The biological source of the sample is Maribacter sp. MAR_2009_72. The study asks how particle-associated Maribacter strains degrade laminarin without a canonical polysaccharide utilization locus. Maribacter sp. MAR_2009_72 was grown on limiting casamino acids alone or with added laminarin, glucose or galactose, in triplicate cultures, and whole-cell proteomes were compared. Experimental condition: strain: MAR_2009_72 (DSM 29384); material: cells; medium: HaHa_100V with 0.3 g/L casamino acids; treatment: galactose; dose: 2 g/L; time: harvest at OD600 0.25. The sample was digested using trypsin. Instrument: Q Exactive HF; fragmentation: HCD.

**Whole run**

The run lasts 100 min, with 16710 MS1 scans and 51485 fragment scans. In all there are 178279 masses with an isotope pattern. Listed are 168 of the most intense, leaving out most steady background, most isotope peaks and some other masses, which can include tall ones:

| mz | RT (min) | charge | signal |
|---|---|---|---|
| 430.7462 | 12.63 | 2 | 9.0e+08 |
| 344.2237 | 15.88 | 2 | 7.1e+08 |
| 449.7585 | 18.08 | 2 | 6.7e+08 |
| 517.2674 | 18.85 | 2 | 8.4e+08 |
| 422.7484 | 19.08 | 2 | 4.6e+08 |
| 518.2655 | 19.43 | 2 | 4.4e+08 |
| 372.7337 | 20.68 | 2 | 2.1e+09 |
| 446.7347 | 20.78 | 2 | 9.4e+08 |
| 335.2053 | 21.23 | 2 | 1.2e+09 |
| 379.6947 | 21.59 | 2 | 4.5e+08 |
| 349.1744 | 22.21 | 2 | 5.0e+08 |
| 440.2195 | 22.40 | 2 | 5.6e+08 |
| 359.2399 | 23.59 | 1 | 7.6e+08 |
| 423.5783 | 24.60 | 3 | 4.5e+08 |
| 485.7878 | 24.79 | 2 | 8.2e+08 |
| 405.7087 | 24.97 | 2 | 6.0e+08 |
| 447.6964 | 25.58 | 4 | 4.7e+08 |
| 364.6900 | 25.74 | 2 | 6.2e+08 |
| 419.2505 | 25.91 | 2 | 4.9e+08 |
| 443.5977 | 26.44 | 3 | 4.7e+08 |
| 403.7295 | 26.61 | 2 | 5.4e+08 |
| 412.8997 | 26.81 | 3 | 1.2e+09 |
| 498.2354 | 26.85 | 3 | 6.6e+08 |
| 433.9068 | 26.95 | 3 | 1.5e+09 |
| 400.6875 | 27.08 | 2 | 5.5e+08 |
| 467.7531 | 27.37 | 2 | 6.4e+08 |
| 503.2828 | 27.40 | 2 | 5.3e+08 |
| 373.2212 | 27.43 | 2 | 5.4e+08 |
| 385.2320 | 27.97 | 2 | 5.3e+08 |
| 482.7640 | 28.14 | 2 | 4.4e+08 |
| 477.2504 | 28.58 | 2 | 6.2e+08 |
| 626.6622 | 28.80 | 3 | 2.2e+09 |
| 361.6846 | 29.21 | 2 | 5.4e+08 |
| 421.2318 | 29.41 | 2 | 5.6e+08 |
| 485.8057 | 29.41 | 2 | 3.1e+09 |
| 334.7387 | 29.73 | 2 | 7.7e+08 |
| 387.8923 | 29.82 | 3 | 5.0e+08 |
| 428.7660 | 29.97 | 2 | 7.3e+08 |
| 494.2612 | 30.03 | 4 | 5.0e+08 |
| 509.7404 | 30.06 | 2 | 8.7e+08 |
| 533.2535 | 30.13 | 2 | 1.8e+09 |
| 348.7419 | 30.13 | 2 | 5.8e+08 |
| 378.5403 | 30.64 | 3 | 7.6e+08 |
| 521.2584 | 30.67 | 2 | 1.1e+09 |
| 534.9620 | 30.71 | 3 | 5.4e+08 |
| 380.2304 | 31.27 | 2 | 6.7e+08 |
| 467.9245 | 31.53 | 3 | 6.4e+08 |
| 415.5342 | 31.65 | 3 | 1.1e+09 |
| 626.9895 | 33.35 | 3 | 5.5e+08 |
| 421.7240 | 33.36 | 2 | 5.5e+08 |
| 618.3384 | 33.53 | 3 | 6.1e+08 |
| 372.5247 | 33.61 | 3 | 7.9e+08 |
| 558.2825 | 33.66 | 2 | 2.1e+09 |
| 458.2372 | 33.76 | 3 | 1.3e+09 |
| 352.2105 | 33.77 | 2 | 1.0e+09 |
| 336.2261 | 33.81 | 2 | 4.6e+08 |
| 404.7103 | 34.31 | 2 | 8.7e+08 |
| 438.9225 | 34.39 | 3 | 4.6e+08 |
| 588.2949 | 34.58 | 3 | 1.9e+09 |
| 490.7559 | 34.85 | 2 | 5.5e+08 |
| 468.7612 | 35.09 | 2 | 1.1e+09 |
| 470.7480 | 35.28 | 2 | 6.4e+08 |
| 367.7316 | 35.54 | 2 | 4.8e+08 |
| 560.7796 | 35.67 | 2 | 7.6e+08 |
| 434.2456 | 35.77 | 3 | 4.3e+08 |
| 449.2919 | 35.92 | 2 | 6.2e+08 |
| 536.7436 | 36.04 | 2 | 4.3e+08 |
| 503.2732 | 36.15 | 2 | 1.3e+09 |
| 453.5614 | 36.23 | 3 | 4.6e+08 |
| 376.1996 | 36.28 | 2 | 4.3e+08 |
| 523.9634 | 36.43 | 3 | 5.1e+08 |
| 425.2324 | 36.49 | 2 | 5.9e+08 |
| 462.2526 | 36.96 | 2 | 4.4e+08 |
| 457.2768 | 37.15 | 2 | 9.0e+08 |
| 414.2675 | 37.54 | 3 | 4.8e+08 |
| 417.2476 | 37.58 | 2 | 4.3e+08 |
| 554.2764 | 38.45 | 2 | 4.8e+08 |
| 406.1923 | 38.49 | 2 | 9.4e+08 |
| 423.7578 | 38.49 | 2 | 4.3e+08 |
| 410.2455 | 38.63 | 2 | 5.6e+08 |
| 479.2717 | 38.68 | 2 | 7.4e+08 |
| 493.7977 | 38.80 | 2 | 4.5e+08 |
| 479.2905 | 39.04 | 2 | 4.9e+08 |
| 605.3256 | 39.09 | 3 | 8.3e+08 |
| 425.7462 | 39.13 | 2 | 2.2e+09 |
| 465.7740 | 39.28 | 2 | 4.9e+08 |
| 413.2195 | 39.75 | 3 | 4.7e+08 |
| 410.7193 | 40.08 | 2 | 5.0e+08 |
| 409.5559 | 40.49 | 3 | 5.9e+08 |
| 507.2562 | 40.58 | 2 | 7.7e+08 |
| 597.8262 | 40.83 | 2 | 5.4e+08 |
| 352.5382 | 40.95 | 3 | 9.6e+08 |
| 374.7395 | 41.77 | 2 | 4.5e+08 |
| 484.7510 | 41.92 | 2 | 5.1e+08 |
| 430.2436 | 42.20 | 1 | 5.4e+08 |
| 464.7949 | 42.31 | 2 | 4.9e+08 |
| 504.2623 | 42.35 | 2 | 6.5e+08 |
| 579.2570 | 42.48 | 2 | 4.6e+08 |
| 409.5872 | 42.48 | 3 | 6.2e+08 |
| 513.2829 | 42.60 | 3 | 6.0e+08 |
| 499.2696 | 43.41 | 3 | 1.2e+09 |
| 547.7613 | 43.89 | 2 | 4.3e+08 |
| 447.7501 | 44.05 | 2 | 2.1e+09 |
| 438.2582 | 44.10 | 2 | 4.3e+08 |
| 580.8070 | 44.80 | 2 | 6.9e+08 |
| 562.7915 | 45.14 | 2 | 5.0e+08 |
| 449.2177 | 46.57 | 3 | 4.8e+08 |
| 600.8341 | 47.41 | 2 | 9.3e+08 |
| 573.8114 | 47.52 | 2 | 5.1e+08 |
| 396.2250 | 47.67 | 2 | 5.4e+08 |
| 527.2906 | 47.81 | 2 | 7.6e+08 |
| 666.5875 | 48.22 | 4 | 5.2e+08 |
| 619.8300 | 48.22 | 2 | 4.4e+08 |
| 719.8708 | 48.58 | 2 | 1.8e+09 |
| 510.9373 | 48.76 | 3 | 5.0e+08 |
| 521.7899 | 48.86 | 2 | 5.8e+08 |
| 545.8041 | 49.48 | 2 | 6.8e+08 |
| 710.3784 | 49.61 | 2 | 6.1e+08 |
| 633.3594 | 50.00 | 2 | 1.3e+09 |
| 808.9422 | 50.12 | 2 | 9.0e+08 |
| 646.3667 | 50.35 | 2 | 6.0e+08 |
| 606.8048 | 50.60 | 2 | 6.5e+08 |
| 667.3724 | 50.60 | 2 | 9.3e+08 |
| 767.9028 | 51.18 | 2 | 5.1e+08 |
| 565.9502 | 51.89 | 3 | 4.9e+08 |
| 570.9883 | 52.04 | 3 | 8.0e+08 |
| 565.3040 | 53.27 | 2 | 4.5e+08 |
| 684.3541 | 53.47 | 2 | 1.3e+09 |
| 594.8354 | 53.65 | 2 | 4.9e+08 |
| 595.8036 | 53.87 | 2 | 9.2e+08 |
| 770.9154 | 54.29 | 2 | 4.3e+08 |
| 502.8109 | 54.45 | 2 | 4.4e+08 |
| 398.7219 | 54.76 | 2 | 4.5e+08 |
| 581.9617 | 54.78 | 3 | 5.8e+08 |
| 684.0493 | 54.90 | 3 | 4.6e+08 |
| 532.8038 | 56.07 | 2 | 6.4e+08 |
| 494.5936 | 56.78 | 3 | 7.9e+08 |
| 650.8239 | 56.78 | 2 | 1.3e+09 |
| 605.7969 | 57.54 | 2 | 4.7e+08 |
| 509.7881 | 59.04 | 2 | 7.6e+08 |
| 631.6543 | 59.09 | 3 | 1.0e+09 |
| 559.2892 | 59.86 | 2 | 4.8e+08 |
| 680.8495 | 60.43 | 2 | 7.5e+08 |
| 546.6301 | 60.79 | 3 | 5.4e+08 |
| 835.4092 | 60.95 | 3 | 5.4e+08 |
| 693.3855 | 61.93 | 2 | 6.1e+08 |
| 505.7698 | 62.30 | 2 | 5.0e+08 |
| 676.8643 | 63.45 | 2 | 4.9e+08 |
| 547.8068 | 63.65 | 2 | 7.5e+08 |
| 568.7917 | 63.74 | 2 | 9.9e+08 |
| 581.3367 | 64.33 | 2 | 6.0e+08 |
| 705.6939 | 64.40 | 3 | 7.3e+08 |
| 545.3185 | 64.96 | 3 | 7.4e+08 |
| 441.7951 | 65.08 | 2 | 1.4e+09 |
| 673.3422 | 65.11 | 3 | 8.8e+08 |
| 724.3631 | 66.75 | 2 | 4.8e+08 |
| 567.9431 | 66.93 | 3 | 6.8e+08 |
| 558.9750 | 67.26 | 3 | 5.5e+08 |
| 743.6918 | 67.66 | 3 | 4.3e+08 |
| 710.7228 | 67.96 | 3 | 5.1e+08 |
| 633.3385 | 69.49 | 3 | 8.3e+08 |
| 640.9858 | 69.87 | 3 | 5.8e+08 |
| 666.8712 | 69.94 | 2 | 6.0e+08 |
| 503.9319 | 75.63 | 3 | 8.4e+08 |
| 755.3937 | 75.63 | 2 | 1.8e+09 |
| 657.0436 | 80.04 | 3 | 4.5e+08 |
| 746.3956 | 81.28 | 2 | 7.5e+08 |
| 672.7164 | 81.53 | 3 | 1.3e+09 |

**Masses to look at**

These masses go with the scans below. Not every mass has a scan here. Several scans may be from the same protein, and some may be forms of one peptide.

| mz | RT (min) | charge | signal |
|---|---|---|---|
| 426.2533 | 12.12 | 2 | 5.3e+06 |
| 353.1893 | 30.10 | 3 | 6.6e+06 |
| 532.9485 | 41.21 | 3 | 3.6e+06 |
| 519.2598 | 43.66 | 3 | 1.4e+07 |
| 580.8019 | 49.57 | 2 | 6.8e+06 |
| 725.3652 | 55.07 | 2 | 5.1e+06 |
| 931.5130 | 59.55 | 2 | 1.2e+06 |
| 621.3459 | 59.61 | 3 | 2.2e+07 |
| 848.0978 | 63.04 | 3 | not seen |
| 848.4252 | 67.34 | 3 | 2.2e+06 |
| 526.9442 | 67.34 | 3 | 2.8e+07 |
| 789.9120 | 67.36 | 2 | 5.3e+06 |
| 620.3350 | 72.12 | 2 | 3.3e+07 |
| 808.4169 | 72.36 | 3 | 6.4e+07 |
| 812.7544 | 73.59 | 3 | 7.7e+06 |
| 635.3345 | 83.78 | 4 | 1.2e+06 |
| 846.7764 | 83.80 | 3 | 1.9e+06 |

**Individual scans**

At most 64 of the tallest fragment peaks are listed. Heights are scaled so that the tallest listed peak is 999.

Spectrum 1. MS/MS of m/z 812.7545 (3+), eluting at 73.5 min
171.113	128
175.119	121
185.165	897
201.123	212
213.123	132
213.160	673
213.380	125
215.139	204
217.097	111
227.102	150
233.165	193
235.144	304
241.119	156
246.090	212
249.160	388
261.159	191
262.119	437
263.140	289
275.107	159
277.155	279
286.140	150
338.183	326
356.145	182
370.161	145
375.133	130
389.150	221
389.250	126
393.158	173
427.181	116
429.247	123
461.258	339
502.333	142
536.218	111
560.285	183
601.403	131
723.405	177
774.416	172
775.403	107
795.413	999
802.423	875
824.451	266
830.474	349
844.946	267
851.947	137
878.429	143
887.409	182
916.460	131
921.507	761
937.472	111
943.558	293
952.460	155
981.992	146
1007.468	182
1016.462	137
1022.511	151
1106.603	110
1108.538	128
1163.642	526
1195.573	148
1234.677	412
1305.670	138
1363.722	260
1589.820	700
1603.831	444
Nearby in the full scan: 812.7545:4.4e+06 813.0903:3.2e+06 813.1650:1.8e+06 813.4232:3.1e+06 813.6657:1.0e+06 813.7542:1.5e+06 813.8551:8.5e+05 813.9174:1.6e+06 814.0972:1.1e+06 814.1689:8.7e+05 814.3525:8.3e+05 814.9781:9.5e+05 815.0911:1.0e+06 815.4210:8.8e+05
Likeliest peptide: VLFNME[Methyl]VPEEAGYINDVLNKK (65%); alternatively VLFNMEVPE[Methyl]EAGYINDVLNKK (25%); alternatively none of these (10%)
The doubt is over which residue is modified.
Labelled peaks (first sequence):
y14²⁺ 795.413
a2 185.165
y14 1589.820
b2 213.160
y10 1163.642
y11 1234.677
y7 830.474
y8 943.558
y15²⁺ 844.946
y12 1363.722
internal NME[Methyl] 389.150
internal PEE 356.145
internal FNM 393.158
y17²⁺ 981.992
y4 502.333
y5 601.403
y3 389.250
internal PEEA 427.181
internal FNME[Methyl] 536.218

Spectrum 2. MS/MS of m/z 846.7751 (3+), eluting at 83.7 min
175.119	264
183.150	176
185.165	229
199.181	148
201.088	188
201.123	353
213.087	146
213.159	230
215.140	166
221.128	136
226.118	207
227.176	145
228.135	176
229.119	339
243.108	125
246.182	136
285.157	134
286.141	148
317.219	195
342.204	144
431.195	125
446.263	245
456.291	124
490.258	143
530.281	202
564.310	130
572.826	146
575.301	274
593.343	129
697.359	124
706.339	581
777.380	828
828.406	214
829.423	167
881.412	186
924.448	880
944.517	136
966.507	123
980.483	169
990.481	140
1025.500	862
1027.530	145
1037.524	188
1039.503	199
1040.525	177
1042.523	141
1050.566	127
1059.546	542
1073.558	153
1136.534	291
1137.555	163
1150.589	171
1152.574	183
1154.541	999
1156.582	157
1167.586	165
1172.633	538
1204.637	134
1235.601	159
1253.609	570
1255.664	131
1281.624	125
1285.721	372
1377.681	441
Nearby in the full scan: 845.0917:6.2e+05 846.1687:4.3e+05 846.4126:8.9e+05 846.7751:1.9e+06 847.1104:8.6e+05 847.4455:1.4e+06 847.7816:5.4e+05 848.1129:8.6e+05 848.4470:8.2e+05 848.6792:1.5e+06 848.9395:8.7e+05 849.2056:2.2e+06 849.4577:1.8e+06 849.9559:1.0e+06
Likeliest peptide: IKDVFGNAVDLLVETFAMEEAVK (99%)
Labelled peaks:
y10 1154.541
y8 924.448
y9 1025.500
y7 777.380
y6 706.339
y11 1253.609
b10 1059.546
b11 1172.633
b12 1285.721
internal DL-CO 201.123
internal DL 229.119
y10-H2O 1136.534
y5 575.301
y4 446.263
internal LV 213.159
internal LV-CO 185.165
b10²⁺ 530.281
y3 317.219
internal EA 201.088
y11-H2O 1235.601
internal LL-CO 199.181
internal AVD 286.141
internal LL 227.176
internal DLL 342.204
b10-NH3 1042.523
b9 944.517
y2 246.182
internal NAV 285.157
internal GNA 243.108

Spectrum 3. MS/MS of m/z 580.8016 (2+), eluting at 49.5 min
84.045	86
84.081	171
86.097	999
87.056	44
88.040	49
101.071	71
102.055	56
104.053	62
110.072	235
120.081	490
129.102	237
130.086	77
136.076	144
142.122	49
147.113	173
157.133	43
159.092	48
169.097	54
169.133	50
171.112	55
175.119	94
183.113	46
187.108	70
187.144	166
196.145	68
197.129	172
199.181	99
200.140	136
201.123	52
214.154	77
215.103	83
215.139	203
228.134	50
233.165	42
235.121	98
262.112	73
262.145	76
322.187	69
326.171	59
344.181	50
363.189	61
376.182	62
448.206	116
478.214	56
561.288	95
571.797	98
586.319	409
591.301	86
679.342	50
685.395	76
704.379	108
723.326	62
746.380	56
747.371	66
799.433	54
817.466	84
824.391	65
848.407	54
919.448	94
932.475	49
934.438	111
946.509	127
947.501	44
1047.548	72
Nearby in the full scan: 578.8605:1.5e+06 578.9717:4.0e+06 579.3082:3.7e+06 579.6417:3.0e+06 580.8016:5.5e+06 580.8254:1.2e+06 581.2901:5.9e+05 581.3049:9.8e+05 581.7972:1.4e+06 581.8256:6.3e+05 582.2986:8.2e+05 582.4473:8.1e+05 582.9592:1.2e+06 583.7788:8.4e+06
Likeliest peptide: VDFNVPLNDK (99%)
Labelled peaks:
imm L/I 86.097
imm F 120.081
y5 586.319
y1-H2O 129.102
y1 147.113
imm K-NH3 84.081
y8 946.509
p-H2O²⁺ 571.797
b2 215.103
y1-NH3 130.086
y6 685.395
a2 187.108
y3 376.182
y7 799.433
imm D 88.040
imm N 87.056

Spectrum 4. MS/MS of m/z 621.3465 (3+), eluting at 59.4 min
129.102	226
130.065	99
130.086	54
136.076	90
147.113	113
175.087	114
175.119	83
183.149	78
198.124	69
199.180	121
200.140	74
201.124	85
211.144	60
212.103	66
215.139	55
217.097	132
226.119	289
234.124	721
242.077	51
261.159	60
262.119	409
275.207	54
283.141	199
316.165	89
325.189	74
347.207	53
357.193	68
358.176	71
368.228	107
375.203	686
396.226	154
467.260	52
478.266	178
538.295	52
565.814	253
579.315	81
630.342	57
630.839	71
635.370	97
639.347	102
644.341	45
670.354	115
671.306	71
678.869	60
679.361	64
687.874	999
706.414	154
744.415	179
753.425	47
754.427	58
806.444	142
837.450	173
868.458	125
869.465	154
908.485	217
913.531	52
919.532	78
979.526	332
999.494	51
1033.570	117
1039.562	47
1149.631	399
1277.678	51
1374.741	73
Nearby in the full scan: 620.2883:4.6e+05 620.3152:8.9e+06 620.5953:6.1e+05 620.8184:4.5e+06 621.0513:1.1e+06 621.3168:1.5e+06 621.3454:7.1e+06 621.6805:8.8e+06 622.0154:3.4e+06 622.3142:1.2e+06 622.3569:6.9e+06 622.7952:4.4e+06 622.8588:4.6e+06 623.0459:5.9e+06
Likeliest peptide: NFLIPQGLAAMATTSAKK (99%)
Labelled peaks:
y14²⁺ 687.874
a2 234.124
b3 375.203
b2 262.119
y12 1149.631
y10 979.526
internal PQ 226.119
y1-H2O 129.102
y9 908.485
internal PQG 283.141
y15²⁺ 744.415
y8 837.450
y7 706.414
internal IPQG 396.226
y1 147.113
y13²⁺ 639.347
y6 635.370
internal IP-CO 183.149
internal AK 200.140
y14 1374.741
y13-NH3²⁺ 630.839
b3-NH3 358.176
internal PQ-CO 198.124
b3-H2O 357.193
y14-NH3²⁺ 679.361
internal IP 211.144
y14-H2O²⁺ 678.869
internal FL 261.159
y13-H2O²⁺ 630.342
y2 275.207
y1-NH3 130.086
a3 347.207
internal PQGLA 467.260
y11-NH3²⁺ 538.295
y13 1277.678

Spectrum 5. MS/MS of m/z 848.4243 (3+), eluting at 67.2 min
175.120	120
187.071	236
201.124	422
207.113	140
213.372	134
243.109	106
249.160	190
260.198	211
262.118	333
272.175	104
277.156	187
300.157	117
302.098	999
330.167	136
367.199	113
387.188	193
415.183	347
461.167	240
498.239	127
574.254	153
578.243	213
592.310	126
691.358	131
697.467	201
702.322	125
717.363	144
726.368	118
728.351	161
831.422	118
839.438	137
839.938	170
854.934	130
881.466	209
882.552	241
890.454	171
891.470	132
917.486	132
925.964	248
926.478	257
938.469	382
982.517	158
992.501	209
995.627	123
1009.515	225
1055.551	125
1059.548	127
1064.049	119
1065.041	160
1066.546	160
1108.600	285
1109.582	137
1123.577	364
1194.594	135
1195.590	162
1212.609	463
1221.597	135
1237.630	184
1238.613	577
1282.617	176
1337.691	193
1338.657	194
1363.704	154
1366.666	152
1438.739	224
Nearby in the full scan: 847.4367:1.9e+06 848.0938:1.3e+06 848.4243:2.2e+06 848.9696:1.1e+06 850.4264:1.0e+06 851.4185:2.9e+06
Likeliest peptide: DADIYIAAGNVTVN[Deamidated]GKPITEMGYK selected as M+2 (90%)
Labelled peaks:
b3 302.098
y11 1238.613
y8 938.469
y10 1123.577
b4 415.183
y18²⁺ 925.964
b2 187.071
y13 1438.739
b5 578.243
a4 387.188
y12 1337.691
y17²⁺ 890.454
y9 1066.546
y19²⁺ 982.517
y11-NH3 1221.597
y16²⁺ 854.934
y4 498.239
y20-NH3²⁺ 1055.551
y20²⁺ 1064.049
internal ADI 300.157
y3 367.199
internal AGN 243.109

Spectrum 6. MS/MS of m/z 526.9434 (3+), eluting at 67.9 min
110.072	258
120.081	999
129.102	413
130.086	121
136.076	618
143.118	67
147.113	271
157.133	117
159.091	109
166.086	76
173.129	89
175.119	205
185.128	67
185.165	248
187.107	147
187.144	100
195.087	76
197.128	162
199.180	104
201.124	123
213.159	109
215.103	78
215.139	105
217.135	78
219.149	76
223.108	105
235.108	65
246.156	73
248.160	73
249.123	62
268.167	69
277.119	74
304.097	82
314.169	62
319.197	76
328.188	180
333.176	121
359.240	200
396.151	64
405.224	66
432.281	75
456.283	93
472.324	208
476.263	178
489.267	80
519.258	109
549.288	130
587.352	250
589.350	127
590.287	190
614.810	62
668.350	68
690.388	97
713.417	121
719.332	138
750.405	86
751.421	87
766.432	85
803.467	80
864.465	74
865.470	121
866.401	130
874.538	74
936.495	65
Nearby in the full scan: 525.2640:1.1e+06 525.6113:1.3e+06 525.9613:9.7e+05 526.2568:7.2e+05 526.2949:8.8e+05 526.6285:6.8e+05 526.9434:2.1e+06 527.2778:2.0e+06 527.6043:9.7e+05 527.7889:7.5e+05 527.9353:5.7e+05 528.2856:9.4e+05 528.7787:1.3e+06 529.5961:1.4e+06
Likeliest peptide: KLDVVSAFEAWGEK (99%)
Labelled peaks:
imm F 120.081
y1-H2O 129.102
y1 147.113
y5 590.287
y6 719.332
y7 866.401
y1-NH3 130.086
y3 333.176
b7 713.417
imm W 159.091
y4 519.258
b4 456.283
internal DVV 314.169
b11-H2O²⁺ 614.810
Likely also present: IVDVLTANYDIIAR, charge 3, m/z 525.96; its peaks: y1 175.119, b2 213.159, y2 246.156, b3 328.188, y3 359.240, y4 472.324, y5 587.352

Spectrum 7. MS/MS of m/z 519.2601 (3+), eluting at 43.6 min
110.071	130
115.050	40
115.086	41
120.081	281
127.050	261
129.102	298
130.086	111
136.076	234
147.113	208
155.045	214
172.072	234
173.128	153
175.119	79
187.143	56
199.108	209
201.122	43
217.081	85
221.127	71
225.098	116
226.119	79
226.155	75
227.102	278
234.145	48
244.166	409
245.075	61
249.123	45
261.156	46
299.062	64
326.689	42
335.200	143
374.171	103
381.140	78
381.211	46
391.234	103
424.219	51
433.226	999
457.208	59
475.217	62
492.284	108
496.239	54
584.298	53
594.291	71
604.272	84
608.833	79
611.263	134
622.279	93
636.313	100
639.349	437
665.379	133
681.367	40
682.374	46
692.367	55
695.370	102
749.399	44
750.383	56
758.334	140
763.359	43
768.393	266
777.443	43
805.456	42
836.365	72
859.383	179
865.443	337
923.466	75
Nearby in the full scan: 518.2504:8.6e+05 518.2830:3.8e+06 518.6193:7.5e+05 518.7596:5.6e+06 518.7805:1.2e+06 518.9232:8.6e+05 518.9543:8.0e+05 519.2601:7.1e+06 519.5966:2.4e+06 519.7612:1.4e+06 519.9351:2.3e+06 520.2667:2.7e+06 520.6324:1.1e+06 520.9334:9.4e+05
Likeliest peptide: unidentified

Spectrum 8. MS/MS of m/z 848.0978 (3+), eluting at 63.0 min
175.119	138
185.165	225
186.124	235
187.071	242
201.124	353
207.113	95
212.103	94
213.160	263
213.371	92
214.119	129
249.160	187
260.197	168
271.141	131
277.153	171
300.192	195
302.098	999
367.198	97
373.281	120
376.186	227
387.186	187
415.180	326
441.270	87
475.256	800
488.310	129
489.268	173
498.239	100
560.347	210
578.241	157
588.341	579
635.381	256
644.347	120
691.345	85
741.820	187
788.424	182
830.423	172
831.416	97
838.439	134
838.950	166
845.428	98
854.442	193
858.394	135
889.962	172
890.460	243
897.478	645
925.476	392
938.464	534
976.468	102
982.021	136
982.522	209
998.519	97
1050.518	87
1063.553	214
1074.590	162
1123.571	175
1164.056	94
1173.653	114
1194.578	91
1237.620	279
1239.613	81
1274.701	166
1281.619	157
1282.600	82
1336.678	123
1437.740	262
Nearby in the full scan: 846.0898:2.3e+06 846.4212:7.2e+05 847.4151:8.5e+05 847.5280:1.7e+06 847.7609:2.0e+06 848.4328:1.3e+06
Likeliest peptide: DADIYIAAGNVTVNGKPITEMGYK selected as M+2 (99%)
Labelled peaks:
b3 302.098
y8 938.464
y18²⁺ 925.476
b4 415.180
y11 1237.620
y13 1437.740
y17²⁺ isotope 890.460
b2 187.071
y20²⁺ 1063.553
y19²⁺ isotope 982.522
internal VTV 300.192
y16²⁺ 854.442
a4 387.186
y10 1123.571
y17²⁺ 889.962
b5 578.241
y19²⁺ 982.021
internal GNV 271.141
y12 1336.678
y4 498.239
y16-H2O²⁺ 845.428
y3 367.198

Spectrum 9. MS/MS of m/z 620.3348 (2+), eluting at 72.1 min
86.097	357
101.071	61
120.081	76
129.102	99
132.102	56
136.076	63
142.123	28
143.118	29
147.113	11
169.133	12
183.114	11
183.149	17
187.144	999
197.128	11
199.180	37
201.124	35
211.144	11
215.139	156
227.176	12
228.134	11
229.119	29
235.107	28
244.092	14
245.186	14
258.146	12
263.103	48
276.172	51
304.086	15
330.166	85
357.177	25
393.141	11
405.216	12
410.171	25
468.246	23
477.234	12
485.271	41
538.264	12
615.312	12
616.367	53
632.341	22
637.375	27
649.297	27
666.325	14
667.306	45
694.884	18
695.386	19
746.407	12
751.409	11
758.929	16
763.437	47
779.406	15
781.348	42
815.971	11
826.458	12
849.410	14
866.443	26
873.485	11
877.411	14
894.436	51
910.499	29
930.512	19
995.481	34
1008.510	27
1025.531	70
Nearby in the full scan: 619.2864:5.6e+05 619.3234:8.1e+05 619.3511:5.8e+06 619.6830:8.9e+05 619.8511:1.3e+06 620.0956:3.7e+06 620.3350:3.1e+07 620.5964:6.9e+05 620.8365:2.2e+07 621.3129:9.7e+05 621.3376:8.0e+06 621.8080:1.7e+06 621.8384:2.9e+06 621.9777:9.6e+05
Likeliest peptide: TIDFFKENLL (98%)
Labelled peaks:
a2 187.144
imm L/I 86.097
b2 215.139
b3 330.166
imm F 120.081
y8 1025.531
y1 132.102
y5 616.367
internal FK 276.172
internal DF 263.103
y6 763.437
internal KENL 485.271
internal ID-CO 201.124
b8 995.481
y7 910.499
internal ID 229.119
internal DF-CO 235.107
y8-NH3 1008.510
internal DFF 410.171
internal ENL 357.177
internal EN 244.092
y2 245.186
b4 477.234
y2-H2O 227.176
internal KE 258.146
y6-NH3 746.407
internal FKE 405.216
internal DFFK 538.264
internal NL 228.134
b2-H2O 197.128

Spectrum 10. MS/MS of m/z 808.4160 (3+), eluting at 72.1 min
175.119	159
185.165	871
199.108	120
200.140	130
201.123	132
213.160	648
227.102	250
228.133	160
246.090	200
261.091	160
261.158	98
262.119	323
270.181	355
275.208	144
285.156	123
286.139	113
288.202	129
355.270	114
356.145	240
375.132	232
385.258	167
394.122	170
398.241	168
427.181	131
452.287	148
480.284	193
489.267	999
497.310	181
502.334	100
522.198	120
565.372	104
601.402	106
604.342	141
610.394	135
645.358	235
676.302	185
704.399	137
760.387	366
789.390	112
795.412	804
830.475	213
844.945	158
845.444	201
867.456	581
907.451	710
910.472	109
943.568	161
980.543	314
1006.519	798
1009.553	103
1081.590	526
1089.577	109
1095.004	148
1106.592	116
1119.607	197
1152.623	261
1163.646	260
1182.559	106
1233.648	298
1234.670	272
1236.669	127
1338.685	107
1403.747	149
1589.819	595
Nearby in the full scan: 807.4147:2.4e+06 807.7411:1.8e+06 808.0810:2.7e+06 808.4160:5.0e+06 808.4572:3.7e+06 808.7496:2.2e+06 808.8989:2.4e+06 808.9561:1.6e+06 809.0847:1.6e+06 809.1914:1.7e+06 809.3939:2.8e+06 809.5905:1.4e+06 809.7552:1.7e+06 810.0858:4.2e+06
Likeliest peptide: VLFNMEVPEEAGYINDVLNKK selected as M+1 (95%)
Labelled peaks:
a2 185.165
y14²⁺ 795.412
b2 213.160
y14 1589.819
y11 1234.670
y10 1163.646
internal PEE 356.145
internal NME 375.132
y7 830.475
y15²⁺ isotope 845.444
y15²⁺ 844.945
y2 275.208
internal PEEA 427.181
internal FNME 522.198
y5 601.402
y4 502.334

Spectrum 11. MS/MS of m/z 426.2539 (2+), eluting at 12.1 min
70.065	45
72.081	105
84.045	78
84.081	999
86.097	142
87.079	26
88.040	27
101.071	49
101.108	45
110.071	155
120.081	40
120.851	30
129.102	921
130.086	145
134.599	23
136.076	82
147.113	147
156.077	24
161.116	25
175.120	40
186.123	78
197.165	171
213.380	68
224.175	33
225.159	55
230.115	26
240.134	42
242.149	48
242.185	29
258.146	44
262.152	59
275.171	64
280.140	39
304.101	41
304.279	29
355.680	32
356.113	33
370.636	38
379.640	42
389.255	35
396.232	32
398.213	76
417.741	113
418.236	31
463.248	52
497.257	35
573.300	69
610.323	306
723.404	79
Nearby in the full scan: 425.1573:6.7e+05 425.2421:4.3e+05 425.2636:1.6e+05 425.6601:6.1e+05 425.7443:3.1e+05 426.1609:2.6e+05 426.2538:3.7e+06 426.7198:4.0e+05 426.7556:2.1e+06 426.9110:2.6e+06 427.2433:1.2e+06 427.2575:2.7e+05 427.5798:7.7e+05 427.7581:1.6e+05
Likeliest peptide: KIFSTQK (99%)
Labelled peaks:
imm K-NH3 84.081
y1-H2O 129.102
y5 610.323
y1 147.113
y1-NH3 130.086
imm L/I 86.097
p-NH3²⁺ 417.741
y6 723.404
imm Q-NH3 84.045
y2 275.171
b2-NH3 225.159
y4 463.248
imm Q 101.071
a1 101.108
y2-NH3 258.146
imm F 120.081
b3 389.255
b2-H2O 224.175
b2 242.185

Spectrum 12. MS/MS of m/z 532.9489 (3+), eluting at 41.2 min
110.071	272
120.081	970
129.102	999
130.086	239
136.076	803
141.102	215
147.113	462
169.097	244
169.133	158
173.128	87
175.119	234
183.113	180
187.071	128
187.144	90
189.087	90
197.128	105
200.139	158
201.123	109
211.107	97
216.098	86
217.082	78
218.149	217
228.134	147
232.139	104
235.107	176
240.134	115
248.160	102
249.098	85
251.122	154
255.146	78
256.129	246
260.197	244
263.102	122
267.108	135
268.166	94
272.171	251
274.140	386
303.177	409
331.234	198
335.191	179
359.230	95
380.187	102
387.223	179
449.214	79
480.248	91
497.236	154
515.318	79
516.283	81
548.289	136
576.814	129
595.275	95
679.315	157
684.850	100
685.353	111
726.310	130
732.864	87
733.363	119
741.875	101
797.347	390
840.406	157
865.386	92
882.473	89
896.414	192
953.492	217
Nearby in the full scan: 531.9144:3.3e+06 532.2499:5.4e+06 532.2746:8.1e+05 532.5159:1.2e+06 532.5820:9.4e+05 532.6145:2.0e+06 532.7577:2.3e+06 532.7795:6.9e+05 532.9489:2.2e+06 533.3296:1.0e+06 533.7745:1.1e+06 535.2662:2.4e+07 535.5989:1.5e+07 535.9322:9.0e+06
Likeliest peptide: LNTDAKINDYISTK selected as M+1 (99%)
Labelled peaks:
y1-H2O 129.102
imm Y 136.076
y1 147.113
y1-NH3 130.086
y8 953.492
y3 335.191
a2 200.139
y7 840.406
b5-H2O 497.236
b2 228.134
y10²⁺ 576.814
y13-NH3²⁺ 733.363
y12²⁺ isotope 685.353
y2 248.160
y13²⁺ 741.875
y12²⁺ 684.850
b2-NH3 211.107
y13-H2O²⁺ 732.864

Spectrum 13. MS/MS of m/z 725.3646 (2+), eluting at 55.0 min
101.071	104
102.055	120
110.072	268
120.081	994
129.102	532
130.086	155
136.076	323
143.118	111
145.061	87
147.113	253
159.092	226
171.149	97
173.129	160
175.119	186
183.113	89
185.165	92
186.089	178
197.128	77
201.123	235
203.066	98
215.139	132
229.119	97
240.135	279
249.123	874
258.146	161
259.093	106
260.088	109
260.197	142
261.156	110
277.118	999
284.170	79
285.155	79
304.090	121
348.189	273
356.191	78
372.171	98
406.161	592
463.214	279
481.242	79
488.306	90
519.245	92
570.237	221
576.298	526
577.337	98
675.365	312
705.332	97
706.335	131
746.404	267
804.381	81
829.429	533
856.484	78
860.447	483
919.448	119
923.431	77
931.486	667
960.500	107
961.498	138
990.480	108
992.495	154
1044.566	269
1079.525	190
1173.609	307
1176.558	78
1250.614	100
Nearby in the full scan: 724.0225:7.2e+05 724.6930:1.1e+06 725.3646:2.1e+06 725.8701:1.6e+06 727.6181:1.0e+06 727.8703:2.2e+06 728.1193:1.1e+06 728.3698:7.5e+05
Likeliest peptide: FEELANAVLDSNK (99%)
Labelled peaks:
b2 277.118
imm F 120.081
a2 249.123
y9 931.486
b3 406.161
y1-H2O 129.102
y5 576.298
y8 860.447
y6 675.365
y11 1173.609
y4 463.214
y3 348.189
y10 1044.566
y7 746.404
y1 147.113
internal LD-CO 201.123
internal AN 186.089
y1-NH3 130.086
imm E 102.055
y2 261.156
internal EE 259.093
internal DS 203.066
internal LD 229.119
b4 519.245
internal NAV 285.155
internal ANAV 356.191

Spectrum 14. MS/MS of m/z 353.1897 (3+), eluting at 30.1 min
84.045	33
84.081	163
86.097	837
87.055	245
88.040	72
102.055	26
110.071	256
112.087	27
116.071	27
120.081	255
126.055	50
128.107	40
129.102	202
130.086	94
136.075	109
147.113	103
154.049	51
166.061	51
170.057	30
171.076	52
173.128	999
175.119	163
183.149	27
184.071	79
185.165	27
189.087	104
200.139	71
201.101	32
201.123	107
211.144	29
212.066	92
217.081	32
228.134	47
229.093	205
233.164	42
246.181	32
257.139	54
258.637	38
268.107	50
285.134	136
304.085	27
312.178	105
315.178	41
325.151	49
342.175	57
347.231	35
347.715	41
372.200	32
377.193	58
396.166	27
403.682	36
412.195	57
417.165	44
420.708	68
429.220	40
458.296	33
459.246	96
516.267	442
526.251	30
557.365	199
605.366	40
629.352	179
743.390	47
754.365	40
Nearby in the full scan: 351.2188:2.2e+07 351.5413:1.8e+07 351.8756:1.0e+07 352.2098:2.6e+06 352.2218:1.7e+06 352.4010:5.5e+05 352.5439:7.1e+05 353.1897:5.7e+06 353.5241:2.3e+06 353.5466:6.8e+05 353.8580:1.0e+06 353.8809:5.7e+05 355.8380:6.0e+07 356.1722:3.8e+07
Likeliest peptide: SLNNLGFHR (99%)
Labelled peaks:
a2 173.128
imm L/I 86.097
y4 516.267
imm H 110.071
imm F 120.081
imm N 87.055
internal NN 229.093
y5 629.352
y1 175.119
internal FH 285.134
b2 201.123
y2 312.178
y3 459.246
internal LN-CO 200.139
y7-NH3²⁺ 420.708
internal LNN 342.175
internal FH-CO 257.139
internal LN 228.134
y6 743.390
y5²⁺ 315.178
y7²⁺ 429.220
y4²⁺ 258.637
y6²⁺ 372.200
imm R-NH3 112.087

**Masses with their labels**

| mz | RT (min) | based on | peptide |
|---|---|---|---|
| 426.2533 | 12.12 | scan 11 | KIFSTQK |
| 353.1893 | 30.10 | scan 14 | SLNNLGFHR |
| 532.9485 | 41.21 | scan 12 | LNTDAKINDYISTK selected as M+1 |
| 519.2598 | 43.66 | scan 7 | unlabelled |
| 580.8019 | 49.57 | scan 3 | VDFNVPLNDK |
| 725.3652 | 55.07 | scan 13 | FEELANAVLDSNK |
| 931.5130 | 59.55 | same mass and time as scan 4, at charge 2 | NFLIPQGLAAMATTSAKK |
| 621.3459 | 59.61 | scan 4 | NFLIPQGLAAMATTSAKK |
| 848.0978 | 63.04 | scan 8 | DADIYIAAGNVTVNGKPITEMGYK selected as M+2 |
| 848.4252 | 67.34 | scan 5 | DADIYIAAGNVTVN[Deamidated]GKPITEMGYK selected as M+2 |
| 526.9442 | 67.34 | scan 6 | KLDVVSAFEAWGEK |
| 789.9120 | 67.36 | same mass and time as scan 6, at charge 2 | KLDVVSAFEAWGEK |
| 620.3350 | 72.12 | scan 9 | TIDFFKENLL |
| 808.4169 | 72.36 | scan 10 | VLFNMEVPEEAGYINDVLNKK selected as M+1 |
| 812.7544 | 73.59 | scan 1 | VLFNME[Methyl]VPEEAGYINDVLNKK (site uncertain) |
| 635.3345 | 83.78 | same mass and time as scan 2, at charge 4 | IKDVFGNAVDLLVETFAMEEAVK |
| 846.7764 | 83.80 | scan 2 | IKDVFGNAVDLLVETFAMEEAVK |